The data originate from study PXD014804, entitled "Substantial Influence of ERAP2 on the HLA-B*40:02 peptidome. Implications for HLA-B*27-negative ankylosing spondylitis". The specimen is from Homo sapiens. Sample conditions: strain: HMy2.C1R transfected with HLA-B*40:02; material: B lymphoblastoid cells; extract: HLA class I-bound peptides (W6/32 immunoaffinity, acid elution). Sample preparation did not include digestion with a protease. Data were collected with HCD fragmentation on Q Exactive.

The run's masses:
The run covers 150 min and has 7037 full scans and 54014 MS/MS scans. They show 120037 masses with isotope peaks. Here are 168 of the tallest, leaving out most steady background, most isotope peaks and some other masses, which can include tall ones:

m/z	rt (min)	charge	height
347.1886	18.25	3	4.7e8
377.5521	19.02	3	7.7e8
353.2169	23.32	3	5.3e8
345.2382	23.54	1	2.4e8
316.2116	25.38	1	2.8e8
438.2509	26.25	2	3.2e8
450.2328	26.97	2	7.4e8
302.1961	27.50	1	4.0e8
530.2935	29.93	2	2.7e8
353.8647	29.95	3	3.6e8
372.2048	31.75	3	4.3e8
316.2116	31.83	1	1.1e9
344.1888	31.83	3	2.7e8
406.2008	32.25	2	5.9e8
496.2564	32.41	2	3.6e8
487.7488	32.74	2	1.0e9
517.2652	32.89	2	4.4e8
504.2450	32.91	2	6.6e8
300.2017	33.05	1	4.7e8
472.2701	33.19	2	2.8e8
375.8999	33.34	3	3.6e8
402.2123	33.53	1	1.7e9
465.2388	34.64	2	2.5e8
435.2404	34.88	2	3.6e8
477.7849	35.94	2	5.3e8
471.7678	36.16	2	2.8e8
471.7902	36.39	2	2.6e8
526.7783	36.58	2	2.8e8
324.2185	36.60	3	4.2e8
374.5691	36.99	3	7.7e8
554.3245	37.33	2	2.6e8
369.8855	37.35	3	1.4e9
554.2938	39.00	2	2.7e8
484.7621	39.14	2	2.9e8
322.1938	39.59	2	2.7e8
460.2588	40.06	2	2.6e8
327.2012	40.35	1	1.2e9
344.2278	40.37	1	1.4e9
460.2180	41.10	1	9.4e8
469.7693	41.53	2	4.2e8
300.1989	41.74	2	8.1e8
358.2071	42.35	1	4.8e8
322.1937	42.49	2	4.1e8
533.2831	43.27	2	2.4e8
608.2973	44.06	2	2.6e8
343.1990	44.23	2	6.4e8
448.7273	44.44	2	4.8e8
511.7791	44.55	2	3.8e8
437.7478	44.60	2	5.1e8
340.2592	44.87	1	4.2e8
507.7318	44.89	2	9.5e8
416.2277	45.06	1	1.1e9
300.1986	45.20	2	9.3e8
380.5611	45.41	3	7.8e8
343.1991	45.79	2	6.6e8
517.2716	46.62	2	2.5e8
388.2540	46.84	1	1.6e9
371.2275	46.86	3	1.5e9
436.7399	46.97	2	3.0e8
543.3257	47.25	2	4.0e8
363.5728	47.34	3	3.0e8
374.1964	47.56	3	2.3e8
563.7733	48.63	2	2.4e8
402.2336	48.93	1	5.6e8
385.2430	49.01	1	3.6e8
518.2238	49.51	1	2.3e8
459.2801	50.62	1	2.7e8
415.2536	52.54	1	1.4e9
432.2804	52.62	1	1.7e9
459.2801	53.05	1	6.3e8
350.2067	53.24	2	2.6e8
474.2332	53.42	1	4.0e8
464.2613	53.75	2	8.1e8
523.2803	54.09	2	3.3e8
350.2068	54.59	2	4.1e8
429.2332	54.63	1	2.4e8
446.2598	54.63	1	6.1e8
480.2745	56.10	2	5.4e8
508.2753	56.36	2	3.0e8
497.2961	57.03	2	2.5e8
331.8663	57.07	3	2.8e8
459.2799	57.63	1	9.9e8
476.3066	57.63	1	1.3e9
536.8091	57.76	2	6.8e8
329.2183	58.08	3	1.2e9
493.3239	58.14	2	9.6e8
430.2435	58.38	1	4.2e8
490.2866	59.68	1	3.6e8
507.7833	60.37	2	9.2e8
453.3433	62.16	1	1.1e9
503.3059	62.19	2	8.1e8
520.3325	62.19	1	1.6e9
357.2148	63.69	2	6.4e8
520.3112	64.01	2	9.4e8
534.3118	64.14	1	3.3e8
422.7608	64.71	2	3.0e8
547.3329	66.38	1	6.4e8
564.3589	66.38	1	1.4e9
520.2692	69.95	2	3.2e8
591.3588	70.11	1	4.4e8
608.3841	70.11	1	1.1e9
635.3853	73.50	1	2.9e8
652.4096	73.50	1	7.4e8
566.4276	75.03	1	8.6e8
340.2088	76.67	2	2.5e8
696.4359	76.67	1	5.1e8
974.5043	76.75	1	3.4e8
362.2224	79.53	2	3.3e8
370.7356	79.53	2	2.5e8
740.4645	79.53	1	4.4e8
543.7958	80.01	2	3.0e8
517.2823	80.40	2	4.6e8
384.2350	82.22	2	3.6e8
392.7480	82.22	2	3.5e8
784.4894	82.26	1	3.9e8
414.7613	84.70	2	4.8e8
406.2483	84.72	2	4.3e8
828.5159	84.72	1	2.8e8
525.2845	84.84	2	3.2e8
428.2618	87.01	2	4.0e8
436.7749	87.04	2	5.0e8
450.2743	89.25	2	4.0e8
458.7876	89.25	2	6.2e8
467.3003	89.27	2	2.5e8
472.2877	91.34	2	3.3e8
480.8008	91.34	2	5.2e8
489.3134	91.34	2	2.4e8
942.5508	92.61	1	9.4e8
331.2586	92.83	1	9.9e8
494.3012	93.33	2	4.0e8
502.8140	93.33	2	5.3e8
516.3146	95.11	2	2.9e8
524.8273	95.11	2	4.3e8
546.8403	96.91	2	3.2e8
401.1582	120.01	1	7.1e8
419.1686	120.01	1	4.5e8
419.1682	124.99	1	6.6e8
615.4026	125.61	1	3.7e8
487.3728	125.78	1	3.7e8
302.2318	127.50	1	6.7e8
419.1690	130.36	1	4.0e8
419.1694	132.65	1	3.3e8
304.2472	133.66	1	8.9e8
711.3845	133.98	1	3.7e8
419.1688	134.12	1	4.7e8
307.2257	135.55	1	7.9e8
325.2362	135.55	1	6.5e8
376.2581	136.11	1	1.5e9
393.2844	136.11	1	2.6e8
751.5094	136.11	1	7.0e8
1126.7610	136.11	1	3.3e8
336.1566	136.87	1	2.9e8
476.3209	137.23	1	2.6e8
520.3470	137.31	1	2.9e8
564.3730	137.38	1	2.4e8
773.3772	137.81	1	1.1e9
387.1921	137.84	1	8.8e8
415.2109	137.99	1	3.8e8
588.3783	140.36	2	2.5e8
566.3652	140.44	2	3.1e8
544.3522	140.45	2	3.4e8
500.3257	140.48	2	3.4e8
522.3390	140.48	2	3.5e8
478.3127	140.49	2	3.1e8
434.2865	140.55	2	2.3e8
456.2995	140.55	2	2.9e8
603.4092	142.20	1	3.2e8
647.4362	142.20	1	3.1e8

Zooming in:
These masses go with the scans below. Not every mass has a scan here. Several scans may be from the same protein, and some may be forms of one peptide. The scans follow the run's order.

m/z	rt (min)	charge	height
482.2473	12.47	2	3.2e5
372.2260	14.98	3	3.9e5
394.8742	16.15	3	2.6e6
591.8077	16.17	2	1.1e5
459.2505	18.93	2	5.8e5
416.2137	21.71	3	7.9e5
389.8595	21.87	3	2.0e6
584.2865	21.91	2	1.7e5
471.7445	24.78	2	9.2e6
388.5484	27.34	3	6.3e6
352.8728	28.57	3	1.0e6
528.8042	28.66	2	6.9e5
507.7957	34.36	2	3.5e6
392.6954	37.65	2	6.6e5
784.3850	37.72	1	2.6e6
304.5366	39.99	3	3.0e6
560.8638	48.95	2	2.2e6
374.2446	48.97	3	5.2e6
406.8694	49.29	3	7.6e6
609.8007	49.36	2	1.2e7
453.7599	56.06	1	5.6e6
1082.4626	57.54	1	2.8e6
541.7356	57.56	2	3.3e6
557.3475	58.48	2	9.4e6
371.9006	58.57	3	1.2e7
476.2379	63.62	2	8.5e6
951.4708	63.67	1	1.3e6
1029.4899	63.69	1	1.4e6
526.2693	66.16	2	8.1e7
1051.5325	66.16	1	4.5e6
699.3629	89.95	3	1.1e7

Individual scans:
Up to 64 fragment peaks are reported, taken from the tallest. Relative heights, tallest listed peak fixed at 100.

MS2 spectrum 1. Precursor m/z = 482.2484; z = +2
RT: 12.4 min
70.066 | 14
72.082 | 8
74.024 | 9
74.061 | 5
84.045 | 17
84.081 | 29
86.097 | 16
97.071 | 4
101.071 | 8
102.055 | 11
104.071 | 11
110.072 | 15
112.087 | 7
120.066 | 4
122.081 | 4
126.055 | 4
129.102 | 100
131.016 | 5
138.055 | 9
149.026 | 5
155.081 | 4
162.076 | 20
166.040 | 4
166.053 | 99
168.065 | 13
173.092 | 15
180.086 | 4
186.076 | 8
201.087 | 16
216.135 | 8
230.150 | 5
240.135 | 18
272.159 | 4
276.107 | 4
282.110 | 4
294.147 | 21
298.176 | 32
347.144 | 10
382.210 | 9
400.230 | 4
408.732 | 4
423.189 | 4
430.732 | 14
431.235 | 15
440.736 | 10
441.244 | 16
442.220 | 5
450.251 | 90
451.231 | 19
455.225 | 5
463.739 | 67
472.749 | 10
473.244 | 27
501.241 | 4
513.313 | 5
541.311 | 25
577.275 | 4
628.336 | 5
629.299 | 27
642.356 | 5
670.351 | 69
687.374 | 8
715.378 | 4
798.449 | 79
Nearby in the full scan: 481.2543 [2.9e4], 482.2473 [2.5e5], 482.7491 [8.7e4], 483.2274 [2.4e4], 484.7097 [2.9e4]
Matches:
#1 AERAIEKM(+15.99)	90%
Protein: Polyadenylate-binding protein 1 (PABPC1, P11940)
Fragment ions: 166.053 y1, 294.147 y2, 423.189 y3, 382.210 y6²⁺, 201.087 b2, 541.311 b5, 670.351 b6, 798.449 b7, 230.150 y2-CH4SO, 173.092 a2, 513.313 a5, 642.356 a6, 450.251 parent-CH4SO²⁺, 473.244 parent-H2O²⁺, 84.045 E-H2O immonium, 84.081 K-NH3 immonium, 86.097 L/I immonium, 102.055 E immonium, 112.087 R-NH3 immonium

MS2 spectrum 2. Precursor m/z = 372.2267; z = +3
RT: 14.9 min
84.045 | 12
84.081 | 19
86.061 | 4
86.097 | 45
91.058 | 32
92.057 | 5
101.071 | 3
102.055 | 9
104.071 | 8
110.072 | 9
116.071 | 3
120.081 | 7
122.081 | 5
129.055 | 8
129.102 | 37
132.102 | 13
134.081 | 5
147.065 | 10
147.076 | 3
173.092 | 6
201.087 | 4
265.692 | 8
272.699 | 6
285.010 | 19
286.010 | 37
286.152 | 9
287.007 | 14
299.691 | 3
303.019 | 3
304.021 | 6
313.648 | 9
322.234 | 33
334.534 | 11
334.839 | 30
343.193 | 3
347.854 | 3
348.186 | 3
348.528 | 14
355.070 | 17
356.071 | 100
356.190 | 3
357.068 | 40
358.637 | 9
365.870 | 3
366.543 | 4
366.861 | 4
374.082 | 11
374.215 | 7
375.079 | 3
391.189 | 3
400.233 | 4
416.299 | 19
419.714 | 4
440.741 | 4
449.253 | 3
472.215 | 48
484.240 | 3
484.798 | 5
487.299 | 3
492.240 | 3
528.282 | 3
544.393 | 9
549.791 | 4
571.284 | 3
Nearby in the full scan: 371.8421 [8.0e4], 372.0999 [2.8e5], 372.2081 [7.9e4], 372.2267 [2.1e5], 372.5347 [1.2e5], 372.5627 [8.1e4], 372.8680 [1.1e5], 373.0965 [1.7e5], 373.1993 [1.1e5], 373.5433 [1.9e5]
Matches:
#1 READVKKRI	99%
Protein: ATPase MORC2 (MORC2, Q9Y6X9)
Fragment ions: 132.102 y1, 416.299 y3, 544.393 y4, 272.699 y4²⁺, 322.234 y5²⁺, 286.152 b2, 472.215 b4, 571.284 b5, 84.045 E-H2O immonium, 84.081 K-NH3 immonium, 86.097 L/I immonium, 102.055 E immonium

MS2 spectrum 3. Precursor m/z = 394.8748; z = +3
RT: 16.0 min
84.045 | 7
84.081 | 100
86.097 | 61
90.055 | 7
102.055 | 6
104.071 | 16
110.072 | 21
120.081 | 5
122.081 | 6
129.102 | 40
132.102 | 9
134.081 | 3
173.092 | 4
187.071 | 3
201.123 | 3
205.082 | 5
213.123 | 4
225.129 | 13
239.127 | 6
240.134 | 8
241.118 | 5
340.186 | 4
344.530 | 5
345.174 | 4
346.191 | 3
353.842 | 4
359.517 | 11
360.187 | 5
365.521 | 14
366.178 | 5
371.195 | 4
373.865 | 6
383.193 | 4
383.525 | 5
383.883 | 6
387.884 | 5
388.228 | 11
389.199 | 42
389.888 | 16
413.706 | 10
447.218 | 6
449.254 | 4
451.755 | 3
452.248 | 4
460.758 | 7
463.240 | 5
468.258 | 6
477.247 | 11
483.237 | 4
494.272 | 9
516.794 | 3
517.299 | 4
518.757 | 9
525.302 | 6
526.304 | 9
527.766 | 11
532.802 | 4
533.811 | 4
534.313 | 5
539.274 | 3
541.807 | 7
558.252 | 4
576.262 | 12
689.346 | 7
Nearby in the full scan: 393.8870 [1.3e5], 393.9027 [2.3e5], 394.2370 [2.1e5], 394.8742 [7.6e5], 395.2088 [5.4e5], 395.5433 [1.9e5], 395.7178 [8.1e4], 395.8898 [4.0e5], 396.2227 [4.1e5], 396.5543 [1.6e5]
Matches:
#1 KEVHIEKNDA	99%
Protein: Condensin complex subunit 3 (NCAPG, Q9BPX3)
Fragment ions: 90.055 y1, 205.082 y2, 447.218 y4, 576.262 y5, 689.346 y6, 345.174 y6²⁺, 413.706 y7²⁺, 463.240 y8²⁺, 527.766 y9²⁺, 494.272 b4, 187.071 y2-H2O, 558.252 y5-H2O, 518.757 y9-H2O²⁺, 240.134 b2-H2O, 241.118 b2-NH3, 340.186 b3-NH3, 477.247 b4-NH3, 239.127 b4-NH3²⁺, 360.187 b6-NH3²⁺, 389.199 parent-NH3³⁺, 366.178 int(EVH), 84.045 E-H2O immonium, 84.081 K-NH3 immonium, 86.097 L/I immonium, 102.055 E immonium, 110.072 H immonium

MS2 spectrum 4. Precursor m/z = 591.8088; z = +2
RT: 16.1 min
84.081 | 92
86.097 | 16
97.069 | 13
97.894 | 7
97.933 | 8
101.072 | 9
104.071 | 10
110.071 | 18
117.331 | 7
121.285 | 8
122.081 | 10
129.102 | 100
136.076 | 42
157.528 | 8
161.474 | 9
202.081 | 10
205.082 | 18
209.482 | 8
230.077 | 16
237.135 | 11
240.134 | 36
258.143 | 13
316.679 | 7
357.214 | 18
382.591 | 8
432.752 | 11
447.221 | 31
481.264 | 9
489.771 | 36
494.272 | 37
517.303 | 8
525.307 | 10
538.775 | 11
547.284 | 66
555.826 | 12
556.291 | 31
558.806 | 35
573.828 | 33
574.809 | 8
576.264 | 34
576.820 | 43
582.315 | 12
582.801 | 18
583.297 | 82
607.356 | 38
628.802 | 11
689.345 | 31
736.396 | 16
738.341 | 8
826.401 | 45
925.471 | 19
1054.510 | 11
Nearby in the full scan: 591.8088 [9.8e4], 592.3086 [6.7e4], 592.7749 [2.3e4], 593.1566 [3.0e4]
The same neutral mass as scan 3, in a different charge state and at about the same time. The peaks in common include that scan's b4, y2, y4, y5 and y6.
Matches:
#1 KEVHIEKNDA	99%
Protein: Condensin complex subunit 3 (NCAPG, Q9BPX3)
Fragment ions: 205.082 y2, 447.221 y4, 576.264 y5, 689.345 y6, 826.401 y7, 925.471 y8, 1054.510 y9, 258.143 b2, 357.214 b3, 494.272 b4, 607.356 b5, 736.396 b6, 432.752 b7²⁺, 489.771 b8²⁺, 547.284 b9²⁺, 240.134 b2-H2O, 481.264 b8-NH3²⁺, 538.775 b9-NH3²⁺, 582.801 parent-H2O²⁺, 583.297 parent-NH3²⁺, 202.081 int(ND-CO), 230.077 int(ND), 237.135 int(VH), 84.081 K-NH3 immonium, 86.097 L/I immonium, 110.071 H immonium

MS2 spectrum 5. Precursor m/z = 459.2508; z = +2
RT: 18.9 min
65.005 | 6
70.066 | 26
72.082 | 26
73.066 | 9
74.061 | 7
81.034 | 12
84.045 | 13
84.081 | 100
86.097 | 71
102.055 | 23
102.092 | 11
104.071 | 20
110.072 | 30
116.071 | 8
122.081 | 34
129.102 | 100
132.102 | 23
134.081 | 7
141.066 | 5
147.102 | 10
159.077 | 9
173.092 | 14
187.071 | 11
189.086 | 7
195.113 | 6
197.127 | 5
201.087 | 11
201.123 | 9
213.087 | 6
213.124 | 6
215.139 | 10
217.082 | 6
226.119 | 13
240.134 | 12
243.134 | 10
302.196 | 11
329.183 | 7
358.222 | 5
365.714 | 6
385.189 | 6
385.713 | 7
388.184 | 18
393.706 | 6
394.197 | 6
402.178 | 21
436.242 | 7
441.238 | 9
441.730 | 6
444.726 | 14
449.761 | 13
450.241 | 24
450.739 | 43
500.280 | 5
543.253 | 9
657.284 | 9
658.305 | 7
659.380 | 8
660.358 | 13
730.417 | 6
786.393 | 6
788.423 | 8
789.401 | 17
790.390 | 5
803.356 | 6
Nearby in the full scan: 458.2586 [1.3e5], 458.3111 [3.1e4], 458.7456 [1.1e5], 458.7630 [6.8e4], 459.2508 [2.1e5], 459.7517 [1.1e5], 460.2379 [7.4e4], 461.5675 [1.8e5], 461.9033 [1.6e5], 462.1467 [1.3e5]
Matches:
#1 KEAISDAAL	55%
#2 KEEGVDKL	15%
More than one sequence is compatible with the scan.
Fragment ions, taking the likeliest candidate: 132.102 y1, 660.358 y7, 789.401 y8, 329.183 b3, 393.706 b8²⁺, 240.134 b2-H2O, 213.124 b4-NH3²⁺, 385.189 b8-NH3²⁺, 450.739 parent-NH3²⁺, 84.045 E-H2O immonium, 84.081 K-NH3 immonium, 86.097 L/I immonium, 102.055 E immonium

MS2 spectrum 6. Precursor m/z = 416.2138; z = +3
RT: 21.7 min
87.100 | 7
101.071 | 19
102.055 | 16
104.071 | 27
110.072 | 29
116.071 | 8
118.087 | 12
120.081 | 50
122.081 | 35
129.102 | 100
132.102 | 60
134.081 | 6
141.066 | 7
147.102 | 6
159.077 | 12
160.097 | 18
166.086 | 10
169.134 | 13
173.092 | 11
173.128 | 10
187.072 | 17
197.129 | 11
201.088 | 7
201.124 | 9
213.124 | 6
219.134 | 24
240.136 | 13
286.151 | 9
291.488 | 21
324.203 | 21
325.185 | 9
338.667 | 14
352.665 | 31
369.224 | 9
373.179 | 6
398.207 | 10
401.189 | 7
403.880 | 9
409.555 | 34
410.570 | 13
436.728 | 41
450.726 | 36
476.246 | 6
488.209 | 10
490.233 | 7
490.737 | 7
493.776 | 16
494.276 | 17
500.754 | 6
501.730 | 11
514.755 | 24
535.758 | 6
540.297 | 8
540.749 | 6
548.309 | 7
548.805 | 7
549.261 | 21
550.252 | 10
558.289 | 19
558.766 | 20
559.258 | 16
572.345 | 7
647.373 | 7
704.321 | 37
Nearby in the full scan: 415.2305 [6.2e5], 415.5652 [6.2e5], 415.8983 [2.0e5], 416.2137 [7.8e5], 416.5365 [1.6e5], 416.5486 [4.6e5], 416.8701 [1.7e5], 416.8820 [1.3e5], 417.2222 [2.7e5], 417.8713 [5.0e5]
Matches:
#1 REHGSHPVQSL	99%
Protein: 40-kDa huntingtin-associated protein (F8A1, P23610)
Fragment ions: 132.102 y1, 219.134 y2, 286.151 b2, 704.321 b6, 352.665 b6²⁺, 401.189 b7²⁺, 450.726 b8²⁺, 514.755 b9²⁺, 201.124 y2-H2O, 325.185 int(PVQ), 101.071 Q immonium, 102.055 E immonium, 110.072 H immonium

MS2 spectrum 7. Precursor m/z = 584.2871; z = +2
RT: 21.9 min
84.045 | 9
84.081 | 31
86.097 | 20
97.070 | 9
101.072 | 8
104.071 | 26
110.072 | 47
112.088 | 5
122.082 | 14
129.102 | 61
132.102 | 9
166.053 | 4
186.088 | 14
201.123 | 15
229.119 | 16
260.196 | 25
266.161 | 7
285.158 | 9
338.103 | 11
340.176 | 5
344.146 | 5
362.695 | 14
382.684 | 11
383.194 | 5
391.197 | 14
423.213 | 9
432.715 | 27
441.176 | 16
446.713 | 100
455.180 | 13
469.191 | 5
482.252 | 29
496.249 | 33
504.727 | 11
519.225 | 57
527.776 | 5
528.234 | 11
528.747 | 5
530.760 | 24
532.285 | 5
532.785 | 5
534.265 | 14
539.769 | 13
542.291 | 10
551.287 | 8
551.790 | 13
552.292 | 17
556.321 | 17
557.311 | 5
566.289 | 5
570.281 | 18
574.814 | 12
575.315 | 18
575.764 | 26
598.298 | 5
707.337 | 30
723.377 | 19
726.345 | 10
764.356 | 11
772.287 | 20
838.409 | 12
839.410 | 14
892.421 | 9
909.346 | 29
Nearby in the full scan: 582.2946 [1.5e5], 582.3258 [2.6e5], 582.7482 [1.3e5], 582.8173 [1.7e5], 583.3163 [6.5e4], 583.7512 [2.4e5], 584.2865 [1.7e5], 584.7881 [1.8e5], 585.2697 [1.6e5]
Matches:
#1 REHFHGQVSA	99%
Protein: Ras-related protein Rab-36 (RAB36, O95755)
Fragment ions: 598.298 y6, 423.213 b3, 570.281 b4, 707.337 b5, 764.356 b6, 382.684 b6²⁺, 892.421 b7, 446.713 b7²⁺, 496.249 b8²⁺, 539.769 b9²⁺, 432.715 y8-H2O²⁺, 530.760 b9-H2O²⁺, 285.158 int(GQV), 84.045 E-H2O immonium, 101.072 Q immonium, 110.072 H immonium, 112.088 R-NH3 immonium

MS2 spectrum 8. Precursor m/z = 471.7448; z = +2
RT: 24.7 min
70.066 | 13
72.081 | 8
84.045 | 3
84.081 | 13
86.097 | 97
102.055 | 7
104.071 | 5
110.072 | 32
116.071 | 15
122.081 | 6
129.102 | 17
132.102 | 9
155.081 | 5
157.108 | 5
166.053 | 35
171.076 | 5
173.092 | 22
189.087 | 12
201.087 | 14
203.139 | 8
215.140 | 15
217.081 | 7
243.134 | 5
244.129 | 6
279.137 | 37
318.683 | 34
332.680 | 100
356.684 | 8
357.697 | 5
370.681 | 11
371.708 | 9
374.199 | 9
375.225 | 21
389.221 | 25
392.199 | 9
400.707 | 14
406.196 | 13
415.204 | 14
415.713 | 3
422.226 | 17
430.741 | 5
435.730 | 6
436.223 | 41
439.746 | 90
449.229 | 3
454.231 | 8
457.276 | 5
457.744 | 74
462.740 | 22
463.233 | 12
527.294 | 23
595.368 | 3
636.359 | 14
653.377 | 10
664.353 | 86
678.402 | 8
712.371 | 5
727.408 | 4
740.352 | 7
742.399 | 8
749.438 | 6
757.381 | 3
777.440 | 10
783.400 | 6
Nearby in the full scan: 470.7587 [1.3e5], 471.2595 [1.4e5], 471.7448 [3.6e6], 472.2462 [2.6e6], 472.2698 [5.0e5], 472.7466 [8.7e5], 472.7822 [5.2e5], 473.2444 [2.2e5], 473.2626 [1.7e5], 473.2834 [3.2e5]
Matches:
#1 REIAGHIM(+15.99)	90%
Protein: Pumilio homolog 1 (PUM1, Q14671)
Fragment ions: 166.053 y1, 279.137 y2, 527.294 b5, 664.353 b6, 332.680 b6²⁺, 777.440 b7, 389.221 b7²⁺, 215.140 y2-CH4SO, 636.359 a6, 749.438 a7, 439.746 parent-CH4SO²⁺, 462.740 parent-H2O²⁺, 463.233 parent-NH3²⁺, 243.134 int(EI), 84.045 E-H2O immonium, 86.097 L/I immonium, 102.055 E immonium, 110.072 H immonium

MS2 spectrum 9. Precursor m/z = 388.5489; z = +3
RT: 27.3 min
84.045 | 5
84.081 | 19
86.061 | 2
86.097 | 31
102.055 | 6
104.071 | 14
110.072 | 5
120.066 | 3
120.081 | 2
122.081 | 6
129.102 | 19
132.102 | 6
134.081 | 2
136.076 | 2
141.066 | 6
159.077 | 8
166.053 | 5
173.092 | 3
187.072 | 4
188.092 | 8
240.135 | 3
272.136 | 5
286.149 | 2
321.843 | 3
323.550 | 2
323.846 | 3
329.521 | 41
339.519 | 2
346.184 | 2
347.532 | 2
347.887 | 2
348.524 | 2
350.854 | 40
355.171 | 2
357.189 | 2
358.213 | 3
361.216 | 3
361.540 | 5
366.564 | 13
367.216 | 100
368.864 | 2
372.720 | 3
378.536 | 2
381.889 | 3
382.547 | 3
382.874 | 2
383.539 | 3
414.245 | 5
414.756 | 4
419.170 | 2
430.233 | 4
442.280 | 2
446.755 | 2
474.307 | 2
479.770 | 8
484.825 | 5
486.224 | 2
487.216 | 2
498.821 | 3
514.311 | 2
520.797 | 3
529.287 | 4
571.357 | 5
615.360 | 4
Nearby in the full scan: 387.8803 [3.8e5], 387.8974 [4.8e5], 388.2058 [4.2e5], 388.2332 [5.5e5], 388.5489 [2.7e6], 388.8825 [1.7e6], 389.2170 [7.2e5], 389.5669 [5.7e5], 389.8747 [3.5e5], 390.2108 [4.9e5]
Matches:
#1 RDM(+15.99)ITRRSL	90%
Protein: Polyadenylate-binding protein 1 (PABPC1, P11940) (or a close relative)
Fragment ions: 132.102 y1, 446.755 y7²⁺, 272.136 b2, 419.170 b3, 358.213 y3-NH3, 514.311 y4-NH3, 615.360 y5-NH3, 414.756 y7-CH4SO²⁺, 355.171 b3-CH4SO, 367.216 parent-CH4SO³⁺, 382.547 parent-H2O³⁺, 382.874 parent-NH3³⁺, 86.097 L/I immonium

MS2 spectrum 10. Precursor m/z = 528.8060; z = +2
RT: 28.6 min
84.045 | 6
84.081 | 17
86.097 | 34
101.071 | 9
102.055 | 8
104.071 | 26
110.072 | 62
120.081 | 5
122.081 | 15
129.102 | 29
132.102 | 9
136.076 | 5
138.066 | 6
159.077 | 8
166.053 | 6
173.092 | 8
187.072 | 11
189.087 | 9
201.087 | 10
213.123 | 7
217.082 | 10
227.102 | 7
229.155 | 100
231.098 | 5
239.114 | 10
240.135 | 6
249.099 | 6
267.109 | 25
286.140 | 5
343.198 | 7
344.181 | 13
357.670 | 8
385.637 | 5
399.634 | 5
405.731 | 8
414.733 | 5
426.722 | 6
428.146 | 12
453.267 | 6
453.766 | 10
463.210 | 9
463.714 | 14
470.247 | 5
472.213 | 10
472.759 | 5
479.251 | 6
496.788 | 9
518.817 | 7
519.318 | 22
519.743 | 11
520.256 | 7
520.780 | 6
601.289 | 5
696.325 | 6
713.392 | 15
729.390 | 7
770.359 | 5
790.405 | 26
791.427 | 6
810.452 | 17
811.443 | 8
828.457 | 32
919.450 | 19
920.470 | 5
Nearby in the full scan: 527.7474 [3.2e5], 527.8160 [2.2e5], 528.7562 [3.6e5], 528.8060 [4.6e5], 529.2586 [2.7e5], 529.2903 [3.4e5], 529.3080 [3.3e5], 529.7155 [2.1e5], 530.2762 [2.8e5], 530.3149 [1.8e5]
Matches:
#1 SEQKQKVPL	98%
Protein: ATPase MORC2 (MORC2, Q9Y6X9)
Fragment ions: 132.102 y1, 229.155 y2, 217.082 b2, 601.289 b5, 729.390 b6, 828.457 b7, 414.733 b7²⁺, 810.452 b7-H2O, 405.731 b7-H2O²⁺, 189.087 a2, 84.045 E-H2O immonium, 84.081 K-NH3 immonium, 86.097 L/I immonium, 101.071 Q immonium, 102.055 E immonium

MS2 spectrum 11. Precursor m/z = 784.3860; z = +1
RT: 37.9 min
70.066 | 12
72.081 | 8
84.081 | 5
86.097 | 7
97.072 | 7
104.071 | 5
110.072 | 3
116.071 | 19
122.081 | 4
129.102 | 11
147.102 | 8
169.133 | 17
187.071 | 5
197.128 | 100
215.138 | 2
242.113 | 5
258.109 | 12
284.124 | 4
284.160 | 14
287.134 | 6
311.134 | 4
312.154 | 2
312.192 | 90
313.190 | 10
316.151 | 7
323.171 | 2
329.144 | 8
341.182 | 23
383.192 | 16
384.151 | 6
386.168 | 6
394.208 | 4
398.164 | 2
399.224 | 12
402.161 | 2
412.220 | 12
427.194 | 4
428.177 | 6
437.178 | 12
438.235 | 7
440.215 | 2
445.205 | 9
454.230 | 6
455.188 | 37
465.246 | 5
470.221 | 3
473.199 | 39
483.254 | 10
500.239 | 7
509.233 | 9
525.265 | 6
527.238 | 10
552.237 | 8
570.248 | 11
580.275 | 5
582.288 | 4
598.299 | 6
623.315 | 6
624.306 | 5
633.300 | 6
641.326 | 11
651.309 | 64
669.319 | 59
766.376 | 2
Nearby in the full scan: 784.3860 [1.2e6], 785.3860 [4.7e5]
Matches:
#1 GEAAGSPVP	99%
Protein: Bcl-2-like protein 12 (BCL2L12, Q9HB09)
Fragment ions: 116.071 y1, 215.138 y2, 312.192 y3, 399.224 y4, 187.071 b2, 258.109 b3, 329.144 b4, 386.168 b5, 473.199 b6, 570.248 b7, 669.319 b8, 197.128 y2-H2O, 438.235 y5-H2O, 311.134 b4-H2O, 455.188 b6-H2O, 552.237 b7-H2O, 651.309 b8-H2O, 445.205 a6, 641.326 a8, 766.376 parent-H2O, 242.113 int(GSP), 284.160 int(SPV), 287.134 int(AAGS), 341.182 int(GSPV), 70.066 P immonium, 72.081 V immonium

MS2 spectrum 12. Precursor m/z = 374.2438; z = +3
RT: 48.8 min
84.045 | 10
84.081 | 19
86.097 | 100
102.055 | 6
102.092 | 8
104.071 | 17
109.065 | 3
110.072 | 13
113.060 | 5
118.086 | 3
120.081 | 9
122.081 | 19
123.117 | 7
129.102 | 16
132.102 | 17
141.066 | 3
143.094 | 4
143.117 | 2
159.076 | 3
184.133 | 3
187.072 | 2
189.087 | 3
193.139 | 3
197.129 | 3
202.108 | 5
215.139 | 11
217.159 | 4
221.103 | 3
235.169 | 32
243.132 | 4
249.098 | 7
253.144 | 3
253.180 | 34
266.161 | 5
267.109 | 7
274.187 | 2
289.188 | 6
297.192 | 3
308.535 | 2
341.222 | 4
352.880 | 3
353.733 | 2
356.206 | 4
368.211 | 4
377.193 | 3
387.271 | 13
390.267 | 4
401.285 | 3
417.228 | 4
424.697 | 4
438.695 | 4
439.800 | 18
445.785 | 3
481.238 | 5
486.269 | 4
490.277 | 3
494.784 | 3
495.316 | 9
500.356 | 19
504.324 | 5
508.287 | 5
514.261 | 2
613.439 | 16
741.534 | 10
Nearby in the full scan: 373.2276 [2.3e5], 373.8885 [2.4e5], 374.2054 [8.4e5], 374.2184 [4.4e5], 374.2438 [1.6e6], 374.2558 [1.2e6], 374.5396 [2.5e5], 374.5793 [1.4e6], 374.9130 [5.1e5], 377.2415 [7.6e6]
Matches:
#1 LEHKIIIRV	99%
Protein: DNA-directed RNA polymerase II subunit RPB11-b2 (POLR2J3, Q9H1A7) (or a close relative)
Fragment ions: 118.086 y1, 274.187 y2, 387.271 y3, 500.356 y4, 613.439 y5, 741.534 y6, 439.800 y7²⁺, 504.324 y8²⁺, 243.132 b2, 508.287 b4, 495.316 y8-H2O²⁺, 490.277 b4-H2O, 215.139 a2, 249.098 int(EH-H2O), 266.161 int(HK), 267.109 int(EH), 84.045 E-H2O immonium, 84.081 K-NH3 immonium, 86.097 L/I immonium, 102.055 E immonium, 110.072 H immonium

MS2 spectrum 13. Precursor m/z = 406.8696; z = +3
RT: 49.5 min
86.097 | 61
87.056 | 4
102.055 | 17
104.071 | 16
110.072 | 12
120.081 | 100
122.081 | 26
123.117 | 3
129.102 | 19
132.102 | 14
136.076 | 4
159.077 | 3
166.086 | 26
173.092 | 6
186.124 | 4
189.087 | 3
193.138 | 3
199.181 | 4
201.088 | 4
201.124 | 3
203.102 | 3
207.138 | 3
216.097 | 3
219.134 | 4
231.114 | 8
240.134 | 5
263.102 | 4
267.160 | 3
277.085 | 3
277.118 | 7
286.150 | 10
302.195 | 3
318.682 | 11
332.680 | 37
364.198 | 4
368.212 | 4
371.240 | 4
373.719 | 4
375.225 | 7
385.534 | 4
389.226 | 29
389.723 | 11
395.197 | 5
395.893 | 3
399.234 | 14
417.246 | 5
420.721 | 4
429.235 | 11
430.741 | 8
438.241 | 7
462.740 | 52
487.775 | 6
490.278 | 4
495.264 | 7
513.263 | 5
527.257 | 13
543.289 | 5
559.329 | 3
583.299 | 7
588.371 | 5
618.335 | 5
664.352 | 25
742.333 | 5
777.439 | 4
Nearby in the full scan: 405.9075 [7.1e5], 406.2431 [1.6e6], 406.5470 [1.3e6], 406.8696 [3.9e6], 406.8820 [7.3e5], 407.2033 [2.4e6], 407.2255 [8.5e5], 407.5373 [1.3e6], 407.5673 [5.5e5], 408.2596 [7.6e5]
Compared with scan 8, this peptide measures about 276.11 Da heavier. The peaks in common include scan 8's b6, b6²⁺, b7 and b7²⁺.
Matches:
#1 REIAGHIM(+15.99)EF	99%
Protein: Pumilio homolog 1 (PUM1, Q14671)
Fragment ions: 166.086 y1, 286.150 b2, 399.234 b3, 664.352 b6, 332.680 b6²⁺, 777.439 b7, 389.226 b7²⁺, 462.740 b8²⁺, 527.257 b9²⁺, 277.118 y2-H2O, 371.240 a3, 385.534 parent-CH4SO³⁺, 277.085 int(M(+15.99)E), 86.097 L/I immonium, 102.055 E immonium, 110.072 H immonium, 120.081 F immonium

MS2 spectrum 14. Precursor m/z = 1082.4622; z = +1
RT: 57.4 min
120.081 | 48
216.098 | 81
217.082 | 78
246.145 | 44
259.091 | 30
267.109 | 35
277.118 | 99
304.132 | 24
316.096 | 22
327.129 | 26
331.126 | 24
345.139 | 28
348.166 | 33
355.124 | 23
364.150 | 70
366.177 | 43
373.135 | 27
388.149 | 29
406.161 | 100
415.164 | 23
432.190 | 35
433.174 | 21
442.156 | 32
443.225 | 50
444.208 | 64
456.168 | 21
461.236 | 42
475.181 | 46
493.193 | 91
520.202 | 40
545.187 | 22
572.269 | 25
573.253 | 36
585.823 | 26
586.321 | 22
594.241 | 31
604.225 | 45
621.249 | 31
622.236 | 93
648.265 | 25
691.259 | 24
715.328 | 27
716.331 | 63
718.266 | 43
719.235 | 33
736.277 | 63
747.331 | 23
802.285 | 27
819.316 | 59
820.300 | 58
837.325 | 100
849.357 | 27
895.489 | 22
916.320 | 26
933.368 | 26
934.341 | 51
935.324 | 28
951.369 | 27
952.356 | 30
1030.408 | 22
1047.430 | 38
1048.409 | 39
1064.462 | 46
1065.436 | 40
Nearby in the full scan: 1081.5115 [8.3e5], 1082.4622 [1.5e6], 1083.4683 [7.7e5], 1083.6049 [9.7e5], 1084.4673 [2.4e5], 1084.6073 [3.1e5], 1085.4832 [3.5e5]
Matches:
#1 SEFEENTNL	99%
Protein: Swi5-dependent recombination DNA repair protein 1 homolog (SFR1, Q86XK3)
Fragment ions: 246.145 y2, 461.236 y4, 217.082 b2, 364.150 b3, 493.193 b4, 622.236 b5, 736.277 b6, 837.325 b7, 951.369 b8, 443.225 y4-H2O, 444.208 y4-NH3, 572.269 y5-H2O, 573.253 y5-NH3, 849.357 y7-NH3, 475.181 b4-H2O, 604.225 b5-H2O, 718.266 b6-H2O, 819.316 b7-H2O, 820.300 b7-NH3, 934.341 b8-NH3, 594.241 a5, 1064.462 parent-H2O, 1065.436 parent-NH3, 216.098 int(NT), 259.091 int(EE), 277.118 int(EF), 327.129 int(ENT-H2O), 345.139 int(ENT), 355.124 int(EEN-H2O), 373.135 int(EEN), 388.149 int(EFE-H2O), 406.161 int(EFE), 520.202 int(FEEN), 120.081 F immonium

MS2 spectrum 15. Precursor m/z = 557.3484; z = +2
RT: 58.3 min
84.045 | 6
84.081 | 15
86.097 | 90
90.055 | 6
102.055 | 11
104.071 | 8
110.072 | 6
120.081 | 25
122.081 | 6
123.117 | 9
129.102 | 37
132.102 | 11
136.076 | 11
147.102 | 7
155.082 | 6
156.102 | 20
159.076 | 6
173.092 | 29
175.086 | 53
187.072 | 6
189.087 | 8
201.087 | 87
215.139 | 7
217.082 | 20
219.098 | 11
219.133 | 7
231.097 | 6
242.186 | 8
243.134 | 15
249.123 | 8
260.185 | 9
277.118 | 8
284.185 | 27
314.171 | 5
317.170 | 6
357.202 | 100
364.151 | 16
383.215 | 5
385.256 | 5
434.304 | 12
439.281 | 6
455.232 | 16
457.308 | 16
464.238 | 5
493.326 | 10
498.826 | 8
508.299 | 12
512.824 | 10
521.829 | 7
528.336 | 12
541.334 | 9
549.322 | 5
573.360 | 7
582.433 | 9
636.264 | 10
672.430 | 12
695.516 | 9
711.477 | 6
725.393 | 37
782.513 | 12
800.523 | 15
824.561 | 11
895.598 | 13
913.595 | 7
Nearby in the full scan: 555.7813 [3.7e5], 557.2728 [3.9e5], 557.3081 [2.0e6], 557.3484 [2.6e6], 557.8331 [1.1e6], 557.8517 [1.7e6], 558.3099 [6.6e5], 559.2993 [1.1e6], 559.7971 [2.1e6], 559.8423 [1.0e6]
Matches:
#1 AEIKVKLIEA	99%
Protein: Condensin complex subunit 3 (NCAPG, Q9BPX3)
Fragment ions: 90.055 y1, 219.098 y2, 573.360 y5, 672.430 y6, 800.523 y7, 457.308 y8²⁺, 521.829 y9²⁺, 201.087 b2, 314.171 b3, 541.334 b5, 782.513 b7, 895.598 b8, 512.824 b9²⁺, 173.092 a2, 84.045 E-H2O immonium, 84.081 K-NH3 immonium, 86.097 L/I immonium, 102.055 E immonium

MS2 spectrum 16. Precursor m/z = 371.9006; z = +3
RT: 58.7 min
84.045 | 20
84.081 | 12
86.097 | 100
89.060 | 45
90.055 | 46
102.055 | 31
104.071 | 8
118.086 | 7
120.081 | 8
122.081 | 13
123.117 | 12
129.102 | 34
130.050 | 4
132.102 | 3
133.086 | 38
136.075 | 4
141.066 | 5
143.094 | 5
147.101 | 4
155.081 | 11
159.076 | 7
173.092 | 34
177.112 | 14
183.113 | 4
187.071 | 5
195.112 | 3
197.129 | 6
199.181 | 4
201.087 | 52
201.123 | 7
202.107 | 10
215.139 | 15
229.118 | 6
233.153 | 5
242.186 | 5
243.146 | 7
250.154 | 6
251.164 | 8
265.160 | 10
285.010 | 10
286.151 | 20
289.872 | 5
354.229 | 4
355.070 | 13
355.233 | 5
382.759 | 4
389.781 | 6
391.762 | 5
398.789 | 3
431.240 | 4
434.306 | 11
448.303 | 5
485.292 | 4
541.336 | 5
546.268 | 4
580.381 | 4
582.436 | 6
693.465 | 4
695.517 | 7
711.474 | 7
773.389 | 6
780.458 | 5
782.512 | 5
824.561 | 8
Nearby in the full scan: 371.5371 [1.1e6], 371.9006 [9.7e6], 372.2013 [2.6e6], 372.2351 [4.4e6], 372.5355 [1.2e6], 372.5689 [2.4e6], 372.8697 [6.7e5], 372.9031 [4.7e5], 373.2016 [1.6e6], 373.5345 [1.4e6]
The same neutral mass as scan 15, in a different charge state and at about the same time. Shared peaks include that scan's b2, b5, b7 and y1.
Matches:
#1 AEIKVKLIEA	95%
Protein: Condensin complex subunit 3 (NCAPG, Q9BPX3)
Fragment ions: 90.055 y1, 201.087 b2, 541.336 b5, 782.512 b7, 391.762 b7²⁺, 448.303 b8²⁺, 382.759 b7-H2O²⁺, 173.092 a2, 84.045 E-H2O immonium, 84.081 K-NH3 immonium, 86.097 L/I immonium, 102.055 E immonium

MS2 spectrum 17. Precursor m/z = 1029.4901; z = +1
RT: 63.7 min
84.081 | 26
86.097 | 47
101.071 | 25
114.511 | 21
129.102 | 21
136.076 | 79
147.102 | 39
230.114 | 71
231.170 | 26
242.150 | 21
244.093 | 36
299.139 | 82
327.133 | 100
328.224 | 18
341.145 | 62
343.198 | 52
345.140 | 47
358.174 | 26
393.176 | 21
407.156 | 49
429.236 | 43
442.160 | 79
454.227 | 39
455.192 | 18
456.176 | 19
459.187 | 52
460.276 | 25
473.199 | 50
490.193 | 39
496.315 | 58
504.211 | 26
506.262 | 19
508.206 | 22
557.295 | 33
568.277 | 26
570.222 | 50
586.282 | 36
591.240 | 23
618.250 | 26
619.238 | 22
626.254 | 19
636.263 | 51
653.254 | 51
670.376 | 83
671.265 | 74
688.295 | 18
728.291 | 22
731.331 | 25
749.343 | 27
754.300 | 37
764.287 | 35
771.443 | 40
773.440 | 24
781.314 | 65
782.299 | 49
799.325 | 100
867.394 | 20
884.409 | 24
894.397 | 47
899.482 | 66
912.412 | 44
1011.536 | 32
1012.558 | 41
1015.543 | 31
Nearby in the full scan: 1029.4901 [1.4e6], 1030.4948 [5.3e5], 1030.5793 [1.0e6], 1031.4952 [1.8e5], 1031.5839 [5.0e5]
Matches:
#1 YYDQTGALV	95%
Protein: Pumilio homolog 1 (PUM1, Q14671) (or a close relative)
Fragment ions: 231.170 y2, 460.276 y5, 327.133 b2, 442.160 b3, 570.222 b4, 671.265 b5, 728.291 b6, 799.325 b7, 912.412 b8, 653.254 b5-H2O, 781.314 b7-H2O, 782.299 b7-NH3, 894.397 b8-H2O, 299.139 a2, 884.409 a8, 230.114 int(TGA), 242.150 int(GAL), 343.198 int(TGAL), 345.140 int(DQT), 358.174 int(QTGA), 407.156 int(YDQ), 508.206 int(YDQT), 86.097 L/I immonium, 101.071 Q immonium, 136.076 Y immonium

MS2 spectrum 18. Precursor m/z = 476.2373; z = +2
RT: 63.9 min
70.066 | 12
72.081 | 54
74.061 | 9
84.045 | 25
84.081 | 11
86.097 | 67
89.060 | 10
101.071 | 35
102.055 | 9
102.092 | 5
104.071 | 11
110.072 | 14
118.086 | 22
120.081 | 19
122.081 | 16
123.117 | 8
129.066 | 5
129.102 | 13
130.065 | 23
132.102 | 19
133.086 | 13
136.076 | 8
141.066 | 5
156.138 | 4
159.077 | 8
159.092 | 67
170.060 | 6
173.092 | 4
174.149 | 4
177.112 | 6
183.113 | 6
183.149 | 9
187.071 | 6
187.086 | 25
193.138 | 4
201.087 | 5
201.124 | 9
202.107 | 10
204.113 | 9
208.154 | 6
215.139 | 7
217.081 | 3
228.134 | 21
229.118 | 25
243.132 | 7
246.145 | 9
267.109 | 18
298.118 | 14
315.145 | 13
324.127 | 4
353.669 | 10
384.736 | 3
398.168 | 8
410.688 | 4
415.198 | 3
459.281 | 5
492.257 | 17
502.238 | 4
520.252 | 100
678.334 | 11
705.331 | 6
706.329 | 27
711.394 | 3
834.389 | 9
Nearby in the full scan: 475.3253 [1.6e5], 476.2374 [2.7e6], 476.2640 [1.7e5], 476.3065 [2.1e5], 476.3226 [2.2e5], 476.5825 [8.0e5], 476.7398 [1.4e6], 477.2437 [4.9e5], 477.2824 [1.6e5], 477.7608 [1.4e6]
Matches:
#1 HEGPVWQV	99%
Protein: Protein SEC13 homolog (SEC13, P55735)
Fragment ions: 118.086 y1, 246.145 y2, 267.109 b2, 324.127 b3, 520.252 b5, 706.329 b6, 353.669 b6²⁺, 834.389 b7, 228.134 y2-H2O, 229.118 y2-NH3, 415.198 y3-NH3, 502.238 b5-H2O, 492.257 a5, 678.334 a6, 159.077 int(EG-CO), 187.071 int(EG), 315.145 int(WQ), 70.066 P immonium, 72.081 V immonium, 84.045 E-H2O immonium, 101.071 Q immonium, 102.055 E immonium, 110.072 H immonium, 159.092 W immonium

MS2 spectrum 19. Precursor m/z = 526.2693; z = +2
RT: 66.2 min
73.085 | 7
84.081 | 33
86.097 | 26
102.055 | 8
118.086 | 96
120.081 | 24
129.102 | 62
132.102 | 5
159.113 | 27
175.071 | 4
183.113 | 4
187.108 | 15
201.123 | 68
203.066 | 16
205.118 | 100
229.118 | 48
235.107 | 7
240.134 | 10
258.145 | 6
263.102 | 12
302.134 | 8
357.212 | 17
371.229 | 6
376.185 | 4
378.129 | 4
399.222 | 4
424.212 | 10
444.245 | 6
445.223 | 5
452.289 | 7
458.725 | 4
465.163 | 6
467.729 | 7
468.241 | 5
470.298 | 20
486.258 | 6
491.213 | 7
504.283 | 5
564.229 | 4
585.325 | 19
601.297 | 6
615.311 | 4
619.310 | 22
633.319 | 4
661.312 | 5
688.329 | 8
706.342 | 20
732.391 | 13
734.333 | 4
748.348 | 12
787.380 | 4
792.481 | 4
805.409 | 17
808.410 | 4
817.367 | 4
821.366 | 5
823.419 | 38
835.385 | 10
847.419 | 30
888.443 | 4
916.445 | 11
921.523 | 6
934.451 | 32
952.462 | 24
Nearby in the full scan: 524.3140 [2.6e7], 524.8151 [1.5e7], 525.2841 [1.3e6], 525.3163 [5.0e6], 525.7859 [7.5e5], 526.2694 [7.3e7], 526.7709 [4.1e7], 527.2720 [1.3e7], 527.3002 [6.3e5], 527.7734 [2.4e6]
Matches:
#1 VEKIDFDSV	99%
Protein: Eukaryotic translation initiation factor 3 subunit K (EIF3K, Q9UBQ5)
Fragment ions: 118.086 y1, 205.118 y2, 823.419 y7, 952.462 y8, 229.118 b2, 357.212 b3, 470.298 b4, 585.325 b5, 732.391 b6, 847.419 b7, 424.212 b7²⁺, 934.451 b8, 467.729 b8²⁺, 187.108 y2-H2O, 302.134 y3-H2O, 564.229 y5-H2O, 805.409 y7-H2O, 452.289 b4-H2O, 916.445 b8-H2O, 458.725 b8-H2O²⁺, 201.123 a2, 175.071 int(DS-CO), 203.066 int(DS), 235.107 int(DF-CO), 240.134 int(EK-H2O), 258.145 int(EK), 263.102 int(DF), 371.229 int(EKI), 376.185 int(IDF), 378.129 int(DFD), 465.163 int(DFDS), 486.258 int(EKID), 491.213 int(IDFD), 504.283 int(KIDF), 84.081 K-NH3 immonium, 86.097 L/I immonium, 102.055 E immonium, 120.081 F immonium

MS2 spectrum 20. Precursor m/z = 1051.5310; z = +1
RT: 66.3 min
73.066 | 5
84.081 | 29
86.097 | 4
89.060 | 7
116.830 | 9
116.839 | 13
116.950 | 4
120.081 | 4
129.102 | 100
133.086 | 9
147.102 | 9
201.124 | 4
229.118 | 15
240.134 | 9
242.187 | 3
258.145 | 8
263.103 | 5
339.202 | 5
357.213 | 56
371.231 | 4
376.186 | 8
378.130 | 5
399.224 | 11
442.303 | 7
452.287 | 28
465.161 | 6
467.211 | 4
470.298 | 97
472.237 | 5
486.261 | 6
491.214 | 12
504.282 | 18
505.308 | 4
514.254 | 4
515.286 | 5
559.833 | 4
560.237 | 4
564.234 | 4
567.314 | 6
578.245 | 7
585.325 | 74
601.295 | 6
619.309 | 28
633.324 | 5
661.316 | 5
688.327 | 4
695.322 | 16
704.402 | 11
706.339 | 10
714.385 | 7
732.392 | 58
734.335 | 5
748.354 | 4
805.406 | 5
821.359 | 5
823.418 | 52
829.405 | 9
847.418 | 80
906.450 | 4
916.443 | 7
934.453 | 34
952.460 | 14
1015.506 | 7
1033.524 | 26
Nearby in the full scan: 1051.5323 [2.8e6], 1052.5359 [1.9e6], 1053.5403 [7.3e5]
The same neutral mass as scan 19, at another charge and at about the same time. Shared peaks include that scan's b3, b4, b5, b6, b7, b8, y7 and y8.
Matches:
#1 VEKIDFDSV	99%
Protein: Eukaryotic translation initiation factor 3 subunit K (EIF3K, Q9UBQ5)
Fragment ions: 467.211 y4, 695.322 y6, 823.418 y7, 952.460 y8, 229.118 b2, 357.213 b3, 470.298 b4, 585.325 b5, 732.392 b6, 847.418 b7, 934.453 b8, 564.234 y5-H2O, 805.406 y7-H2O, 452.287 b4-H2O, 567.314 b5-H2O, 714.385 b6-H2O, 829.405 b7-H2O, 916.443 b8-H2O, 201.124 a2, 442.303 a4, 704.402 a6, 906.450 a8, 1033.524 parent-H2O, 240.134 int(EK-H2O), 242.187 int(KI), 258.145 int(EK), 263.103 int(DF), 371.231 int(EKI), 376.186 int(IDF), 378.130 int(DFD), 465.161 int(DFDS), 491.214 int(IDFD), 504.282 int(KIDF), 84.081 K-NH3 immonium, 86.097 L/I immonium, 120.081 F immonium

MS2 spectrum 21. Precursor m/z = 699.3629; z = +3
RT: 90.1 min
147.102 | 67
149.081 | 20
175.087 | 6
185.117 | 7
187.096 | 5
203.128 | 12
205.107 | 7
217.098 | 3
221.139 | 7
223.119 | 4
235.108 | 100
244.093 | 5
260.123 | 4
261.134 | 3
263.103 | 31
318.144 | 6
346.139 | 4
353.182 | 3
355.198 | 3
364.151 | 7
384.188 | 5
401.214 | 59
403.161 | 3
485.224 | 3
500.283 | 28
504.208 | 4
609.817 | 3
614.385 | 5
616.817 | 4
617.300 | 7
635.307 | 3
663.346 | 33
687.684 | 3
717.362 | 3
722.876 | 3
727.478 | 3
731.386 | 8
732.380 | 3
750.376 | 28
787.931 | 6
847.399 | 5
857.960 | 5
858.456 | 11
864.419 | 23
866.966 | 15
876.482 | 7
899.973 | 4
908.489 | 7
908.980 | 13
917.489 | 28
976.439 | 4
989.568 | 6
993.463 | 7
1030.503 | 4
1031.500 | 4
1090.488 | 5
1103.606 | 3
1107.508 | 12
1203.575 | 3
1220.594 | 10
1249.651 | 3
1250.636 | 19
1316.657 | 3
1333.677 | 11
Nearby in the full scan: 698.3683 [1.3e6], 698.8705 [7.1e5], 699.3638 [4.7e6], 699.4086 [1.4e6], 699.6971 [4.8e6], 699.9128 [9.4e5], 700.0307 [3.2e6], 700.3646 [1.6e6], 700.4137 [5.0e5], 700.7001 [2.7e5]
Matches: no peptide assigned

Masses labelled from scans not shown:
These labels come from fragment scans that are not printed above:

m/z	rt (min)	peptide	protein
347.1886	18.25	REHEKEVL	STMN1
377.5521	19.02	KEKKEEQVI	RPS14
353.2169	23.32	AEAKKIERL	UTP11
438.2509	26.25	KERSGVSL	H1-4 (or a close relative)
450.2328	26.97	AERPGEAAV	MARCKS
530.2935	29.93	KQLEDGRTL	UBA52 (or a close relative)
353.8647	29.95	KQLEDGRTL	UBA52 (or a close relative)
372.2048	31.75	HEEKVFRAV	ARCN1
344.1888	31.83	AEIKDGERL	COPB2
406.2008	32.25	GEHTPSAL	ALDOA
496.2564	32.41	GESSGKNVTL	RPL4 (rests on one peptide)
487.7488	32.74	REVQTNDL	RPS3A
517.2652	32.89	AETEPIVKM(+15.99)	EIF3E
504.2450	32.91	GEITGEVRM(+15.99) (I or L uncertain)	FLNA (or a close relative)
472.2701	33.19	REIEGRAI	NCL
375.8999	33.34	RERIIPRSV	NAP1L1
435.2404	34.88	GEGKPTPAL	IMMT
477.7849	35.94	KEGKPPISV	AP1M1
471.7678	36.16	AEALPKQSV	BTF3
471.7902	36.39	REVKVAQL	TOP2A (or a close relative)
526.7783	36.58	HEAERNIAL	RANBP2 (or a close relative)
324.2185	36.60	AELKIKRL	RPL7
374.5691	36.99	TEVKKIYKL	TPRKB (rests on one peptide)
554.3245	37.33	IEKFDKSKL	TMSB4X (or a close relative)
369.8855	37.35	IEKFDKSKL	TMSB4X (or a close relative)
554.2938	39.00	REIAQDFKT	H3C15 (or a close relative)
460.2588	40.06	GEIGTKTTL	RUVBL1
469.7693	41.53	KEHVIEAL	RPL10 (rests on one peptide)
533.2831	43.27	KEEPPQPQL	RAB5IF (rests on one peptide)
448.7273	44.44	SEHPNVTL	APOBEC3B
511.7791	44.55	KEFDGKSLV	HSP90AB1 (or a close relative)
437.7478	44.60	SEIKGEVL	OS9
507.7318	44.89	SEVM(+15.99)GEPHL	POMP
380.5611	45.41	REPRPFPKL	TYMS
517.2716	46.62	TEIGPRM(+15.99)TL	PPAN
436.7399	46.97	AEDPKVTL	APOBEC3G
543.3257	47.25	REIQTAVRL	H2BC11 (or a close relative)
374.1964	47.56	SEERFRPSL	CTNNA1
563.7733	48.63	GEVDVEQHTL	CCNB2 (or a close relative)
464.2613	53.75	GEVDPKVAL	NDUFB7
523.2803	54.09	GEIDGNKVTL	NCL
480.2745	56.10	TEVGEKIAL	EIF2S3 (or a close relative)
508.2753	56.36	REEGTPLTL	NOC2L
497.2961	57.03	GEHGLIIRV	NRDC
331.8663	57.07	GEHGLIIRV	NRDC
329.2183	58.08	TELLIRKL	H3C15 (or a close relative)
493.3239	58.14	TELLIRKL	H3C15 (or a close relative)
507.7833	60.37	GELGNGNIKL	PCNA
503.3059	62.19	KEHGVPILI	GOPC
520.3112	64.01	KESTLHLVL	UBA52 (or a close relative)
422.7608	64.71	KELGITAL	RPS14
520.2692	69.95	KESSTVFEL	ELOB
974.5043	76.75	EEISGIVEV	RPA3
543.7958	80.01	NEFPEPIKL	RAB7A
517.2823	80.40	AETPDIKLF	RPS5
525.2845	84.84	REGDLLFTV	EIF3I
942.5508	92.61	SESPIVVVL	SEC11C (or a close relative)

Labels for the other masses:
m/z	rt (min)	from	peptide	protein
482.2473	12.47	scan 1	AERAIEKM(+15.99)	PABPC1
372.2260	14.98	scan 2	READVKKRI	MORC2
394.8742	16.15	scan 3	KEVHIEKNDA	NCAPG
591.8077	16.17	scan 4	KEVHIEKNDA	NCAPG
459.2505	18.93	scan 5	KEAISDAAL (uncertain)	-
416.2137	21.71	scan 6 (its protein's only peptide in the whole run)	REHGSHPVQSL	F8A1 (rests on one peptide)
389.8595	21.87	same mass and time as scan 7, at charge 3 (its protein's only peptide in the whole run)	REHFHGQVSA	RAB36 (rests on one peptide)
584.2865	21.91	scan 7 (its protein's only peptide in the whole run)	REHFHGQVSA	RAB36 (rests on one peptide)
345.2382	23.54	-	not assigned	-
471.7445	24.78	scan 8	REIAGHIM(+15.99)	PUM1
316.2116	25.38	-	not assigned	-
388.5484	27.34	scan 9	RDM(+15.99)ITRRSL	PABPC1 (or a close relative)
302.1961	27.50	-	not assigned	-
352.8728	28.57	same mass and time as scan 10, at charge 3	SEQKQKVPL	MORC2
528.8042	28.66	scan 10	SEQKQKVPL	MORC2
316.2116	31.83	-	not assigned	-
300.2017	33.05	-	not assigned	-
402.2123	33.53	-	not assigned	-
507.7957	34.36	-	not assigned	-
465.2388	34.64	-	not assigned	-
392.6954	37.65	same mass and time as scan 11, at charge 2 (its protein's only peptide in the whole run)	GEAAGSPVP	BCL2L12 (rests on one peptide)
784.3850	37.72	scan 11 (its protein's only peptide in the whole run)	GEAAGSPVP	BCL2L12 (rests on one peptide)
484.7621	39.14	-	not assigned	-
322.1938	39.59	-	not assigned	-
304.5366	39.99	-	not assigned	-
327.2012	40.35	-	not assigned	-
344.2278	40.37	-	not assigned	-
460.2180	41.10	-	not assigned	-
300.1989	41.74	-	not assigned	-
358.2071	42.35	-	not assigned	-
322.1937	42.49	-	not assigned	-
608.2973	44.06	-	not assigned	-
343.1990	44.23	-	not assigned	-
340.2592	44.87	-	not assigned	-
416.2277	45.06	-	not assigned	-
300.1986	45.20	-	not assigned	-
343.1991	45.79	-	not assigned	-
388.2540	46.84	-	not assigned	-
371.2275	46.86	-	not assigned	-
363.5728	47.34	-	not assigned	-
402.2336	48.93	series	likely an ethoxylated polymer, in a series with steps of C2H4O	-
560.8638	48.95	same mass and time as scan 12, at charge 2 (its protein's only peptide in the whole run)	LEHKIIIRV	POLR2J3 (or a close relative) (rests on one peptide)
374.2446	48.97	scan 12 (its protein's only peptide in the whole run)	LEHKIIIRV	POLR2J3 (or a close relative) (rests on one peptide)
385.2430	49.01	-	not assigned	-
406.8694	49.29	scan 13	REIAGHIM(+15.99)EF	PUM1
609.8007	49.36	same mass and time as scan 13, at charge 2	REIAGHIM(+15.99)EF	PUM1
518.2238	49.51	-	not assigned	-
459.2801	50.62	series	likely an ethoxylated polymer, in a series with steps of C2H4O	-
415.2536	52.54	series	likely an ethoxylated polymer, in a series with steps of C2H4O	-
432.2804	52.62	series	likely an ethoxylated polymer, in a series with steps of C2H4O	-
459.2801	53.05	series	likely an ethoxylated polymer, in a series with steps of C2H4O	-
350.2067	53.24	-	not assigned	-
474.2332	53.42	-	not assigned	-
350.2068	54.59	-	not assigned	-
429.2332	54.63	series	likely an ethoxylated polymer, in a series with steps of C2H4O	-
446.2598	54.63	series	likely an ethoxylated polymer, in a series with steps of C2H4O	-
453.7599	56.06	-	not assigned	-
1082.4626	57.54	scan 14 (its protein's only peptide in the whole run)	SEFEENTNL	SFR1 (rests on one peptide)
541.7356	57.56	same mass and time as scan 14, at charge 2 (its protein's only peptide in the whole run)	SEFEENTNL	SFR1 (rests on one peptide)
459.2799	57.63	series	likely an ethoxylated polymer, in a series with steps of C2H4O	-
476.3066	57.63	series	likely an ethoxylated polymer, in a series with steps of C2H4O	-
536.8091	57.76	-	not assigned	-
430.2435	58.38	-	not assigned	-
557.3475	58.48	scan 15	AEIKVKLIEA	NCAPG
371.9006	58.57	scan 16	AEIKVKLIEA	NCAPG
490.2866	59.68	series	likely an ethoxylated polymer, in a series with steps of C2H4O	-
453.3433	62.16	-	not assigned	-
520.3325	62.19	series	likely an ethoxylated polymer, in a series with steps of C2H4O	-
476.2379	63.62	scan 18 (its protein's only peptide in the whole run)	HEGPVWQV	SEC13 (rests on one peptide)
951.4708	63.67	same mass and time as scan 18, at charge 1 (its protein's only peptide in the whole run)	HEGPVWQV	SEC13 (rests on one peptide)
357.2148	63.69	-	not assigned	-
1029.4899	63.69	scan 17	YYDQTGALV	PUM1 (or a close relative)
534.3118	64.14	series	likely an ethoxylated polymer, in a series with steps of C2H4O	-
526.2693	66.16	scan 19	VEKIDFDSV	EIF3K
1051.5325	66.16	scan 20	VEKIDFDSV	EIF3K
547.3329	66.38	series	likely an ethoxylated polymer, in a series with steps of C2H4O	-
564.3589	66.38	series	likely an ethoxylated polymer, in a series with steps of C2H4O	-
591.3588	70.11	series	likely an ethoxylated polymer, in a series with steps of C2H4O	-
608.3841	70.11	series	likely an ethoxylated polymer, in a series with steps of C2H4O	-
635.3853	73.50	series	likely an ethoxylated polymer, in a series with steps of C2H4O	-
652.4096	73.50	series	likely an ethoxylated polymer, in a series with steps of C2H4O	-
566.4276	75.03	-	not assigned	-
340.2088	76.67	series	likely an ethoxylated polymer, in a series with steps of C2H4O	-
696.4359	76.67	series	likely an ethoxylated polymer, in a series with steps of C2H4O	-
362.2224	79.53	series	likely an ethoxylated polymer, in a series with steps of C2H4O	-
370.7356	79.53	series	likely an ethoxylated polymer, in a series with steps of C2H4O	-
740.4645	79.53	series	likely an ethoxylated polymer, in a series with steps of C2H4O	-
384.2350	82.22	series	likely an ethoxylated polymer, in a series with steps of C2H4O	-
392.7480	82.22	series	likely an ethoxylated polymer, in a series with steps of C2H4O	-
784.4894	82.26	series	likely an ethoxylated polymer, in a series with steps of C2H4O	-
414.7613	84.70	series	likely an ethoxylated polymer, in a series with steps of C2H4O	-
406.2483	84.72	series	likely an ethoxylated polymer, in a series with steps of C2H4O	-
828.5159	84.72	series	likely an ethoxylated polymer, in a series with steps of C2H4O	-
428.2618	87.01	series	likely an ethoxylated polymer, in a series with steps of C2H4O	-
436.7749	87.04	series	likely an ethoxylated polymer, in a series with steps of C2H4O	-
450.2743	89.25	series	likely an ethoxylated polymer, in a series with steps of C2H4O	-
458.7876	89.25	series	likely an ethoxylated polymer, in a series with steps of C2H4O	-
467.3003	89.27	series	likely an ethoxylated polymer, in a series with steps of C2H4O	-
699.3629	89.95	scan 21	not assigned	-
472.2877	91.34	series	likely an ethoxylated polymer, in a series with steps of C2H4O	-
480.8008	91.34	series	likely an ethoxylated polymer, in a series with steps of C2H4O	-
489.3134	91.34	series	likely an ethoxylated polymer, in a series with steps of C2H4O	-
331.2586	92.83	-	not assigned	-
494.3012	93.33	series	likely an ethoxylated polymer, in a series with steps of C2H4O	-
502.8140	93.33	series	likely an ethoxylated polymer, in a series with steps of C2H4O	-
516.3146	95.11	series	likely an ethoxylated polymer, in a series with steps of C2H4O	-
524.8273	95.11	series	likely an ethoxylated polymer, in a series with steps of C2H4O	-
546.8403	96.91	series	likely an ethoxylated polymer, in a series with steps of C2H4O	-
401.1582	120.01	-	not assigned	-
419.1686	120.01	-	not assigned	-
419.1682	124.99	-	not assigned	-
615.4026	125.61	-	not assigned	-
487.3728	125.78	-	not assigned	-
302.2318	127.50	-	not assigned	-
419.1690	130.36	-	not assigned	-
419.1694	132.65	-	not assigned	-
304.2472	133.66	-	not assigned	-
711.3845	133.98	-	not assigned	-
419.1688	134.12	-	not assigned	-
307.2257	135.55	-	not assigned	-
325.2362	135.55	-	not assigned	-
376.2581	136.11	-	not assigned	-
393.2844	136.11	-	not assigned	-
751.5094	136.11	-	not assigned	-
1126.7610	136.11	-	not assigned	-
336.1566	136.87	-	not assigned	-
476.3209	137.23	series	likely an ethoxylated polymer, in a series with steps of C2H4O	-
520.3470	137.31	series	likely an ethoxylated polymer, in a series with steps of C2H4O	-
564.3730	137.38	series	likely an ethoxylated polymer, in a series with steps of C2H4O	-
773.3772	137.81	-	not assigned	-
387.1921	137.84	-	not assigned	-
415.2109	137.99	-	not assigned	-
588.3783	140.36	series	likely an ethoxylated polymer, in a series with steps of C2H4O	-
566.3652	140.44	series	likely an ethoxylated polymer, in a series with steps of C2H4O	-
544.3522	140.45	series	likely an ethoxylated polymer, in a series with steps of C2H4O	-
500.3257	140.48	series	likely an ethoxylated polymer, in a series with steps of C2H4O	-
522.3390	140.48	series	likely an ethoxylated polymer, in a series with steps of C2H4O	-
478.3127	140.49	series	likely an ethoxylated polymer, in a series with steps of C2H4O	-
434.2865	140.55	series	likely an ethoxylated polymer, in a series with steps of C2H4O	-
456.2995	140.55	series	likely an ethoxylated polymer, in a series with steps of C2H4O	-
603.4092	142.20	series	likely an ethoxylated polymer, in a series with steps of C2H4O	-
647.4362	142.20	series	likely an ethoxylated polymer, in a series with steps of C2H4O	-

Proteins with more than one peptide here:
- Scans 1 and 9: 2 peptides of Polyadenylate-binding protein 1 (PABPC1, P11940). These scans cover residues 44-52 and 151-158 of its 636 residues. 1 of the peptides could also come from a close relative.
- Scans 2 and 10: 2 peptides of ATPase MORC2 (MORC2, Q9Y6X9). These scans cover residues 344-352 and 539-547 of its 1032 residues.
- Scans 3, 4, 15 and 16: 2 peptides of Condensin complex subunit 3 (NCAPG, Q9BPX3). These scans cover residues 493-502 and 545-554 of its 1015 residues.
- Scans 8, 13 and 17: 3 peptides of Pumilio homolog 1 (PUM1, Q14671). These scans cover residues 558-566 and 847-856 of its 1186 residues. 1 of the peptides could also come from a close relative.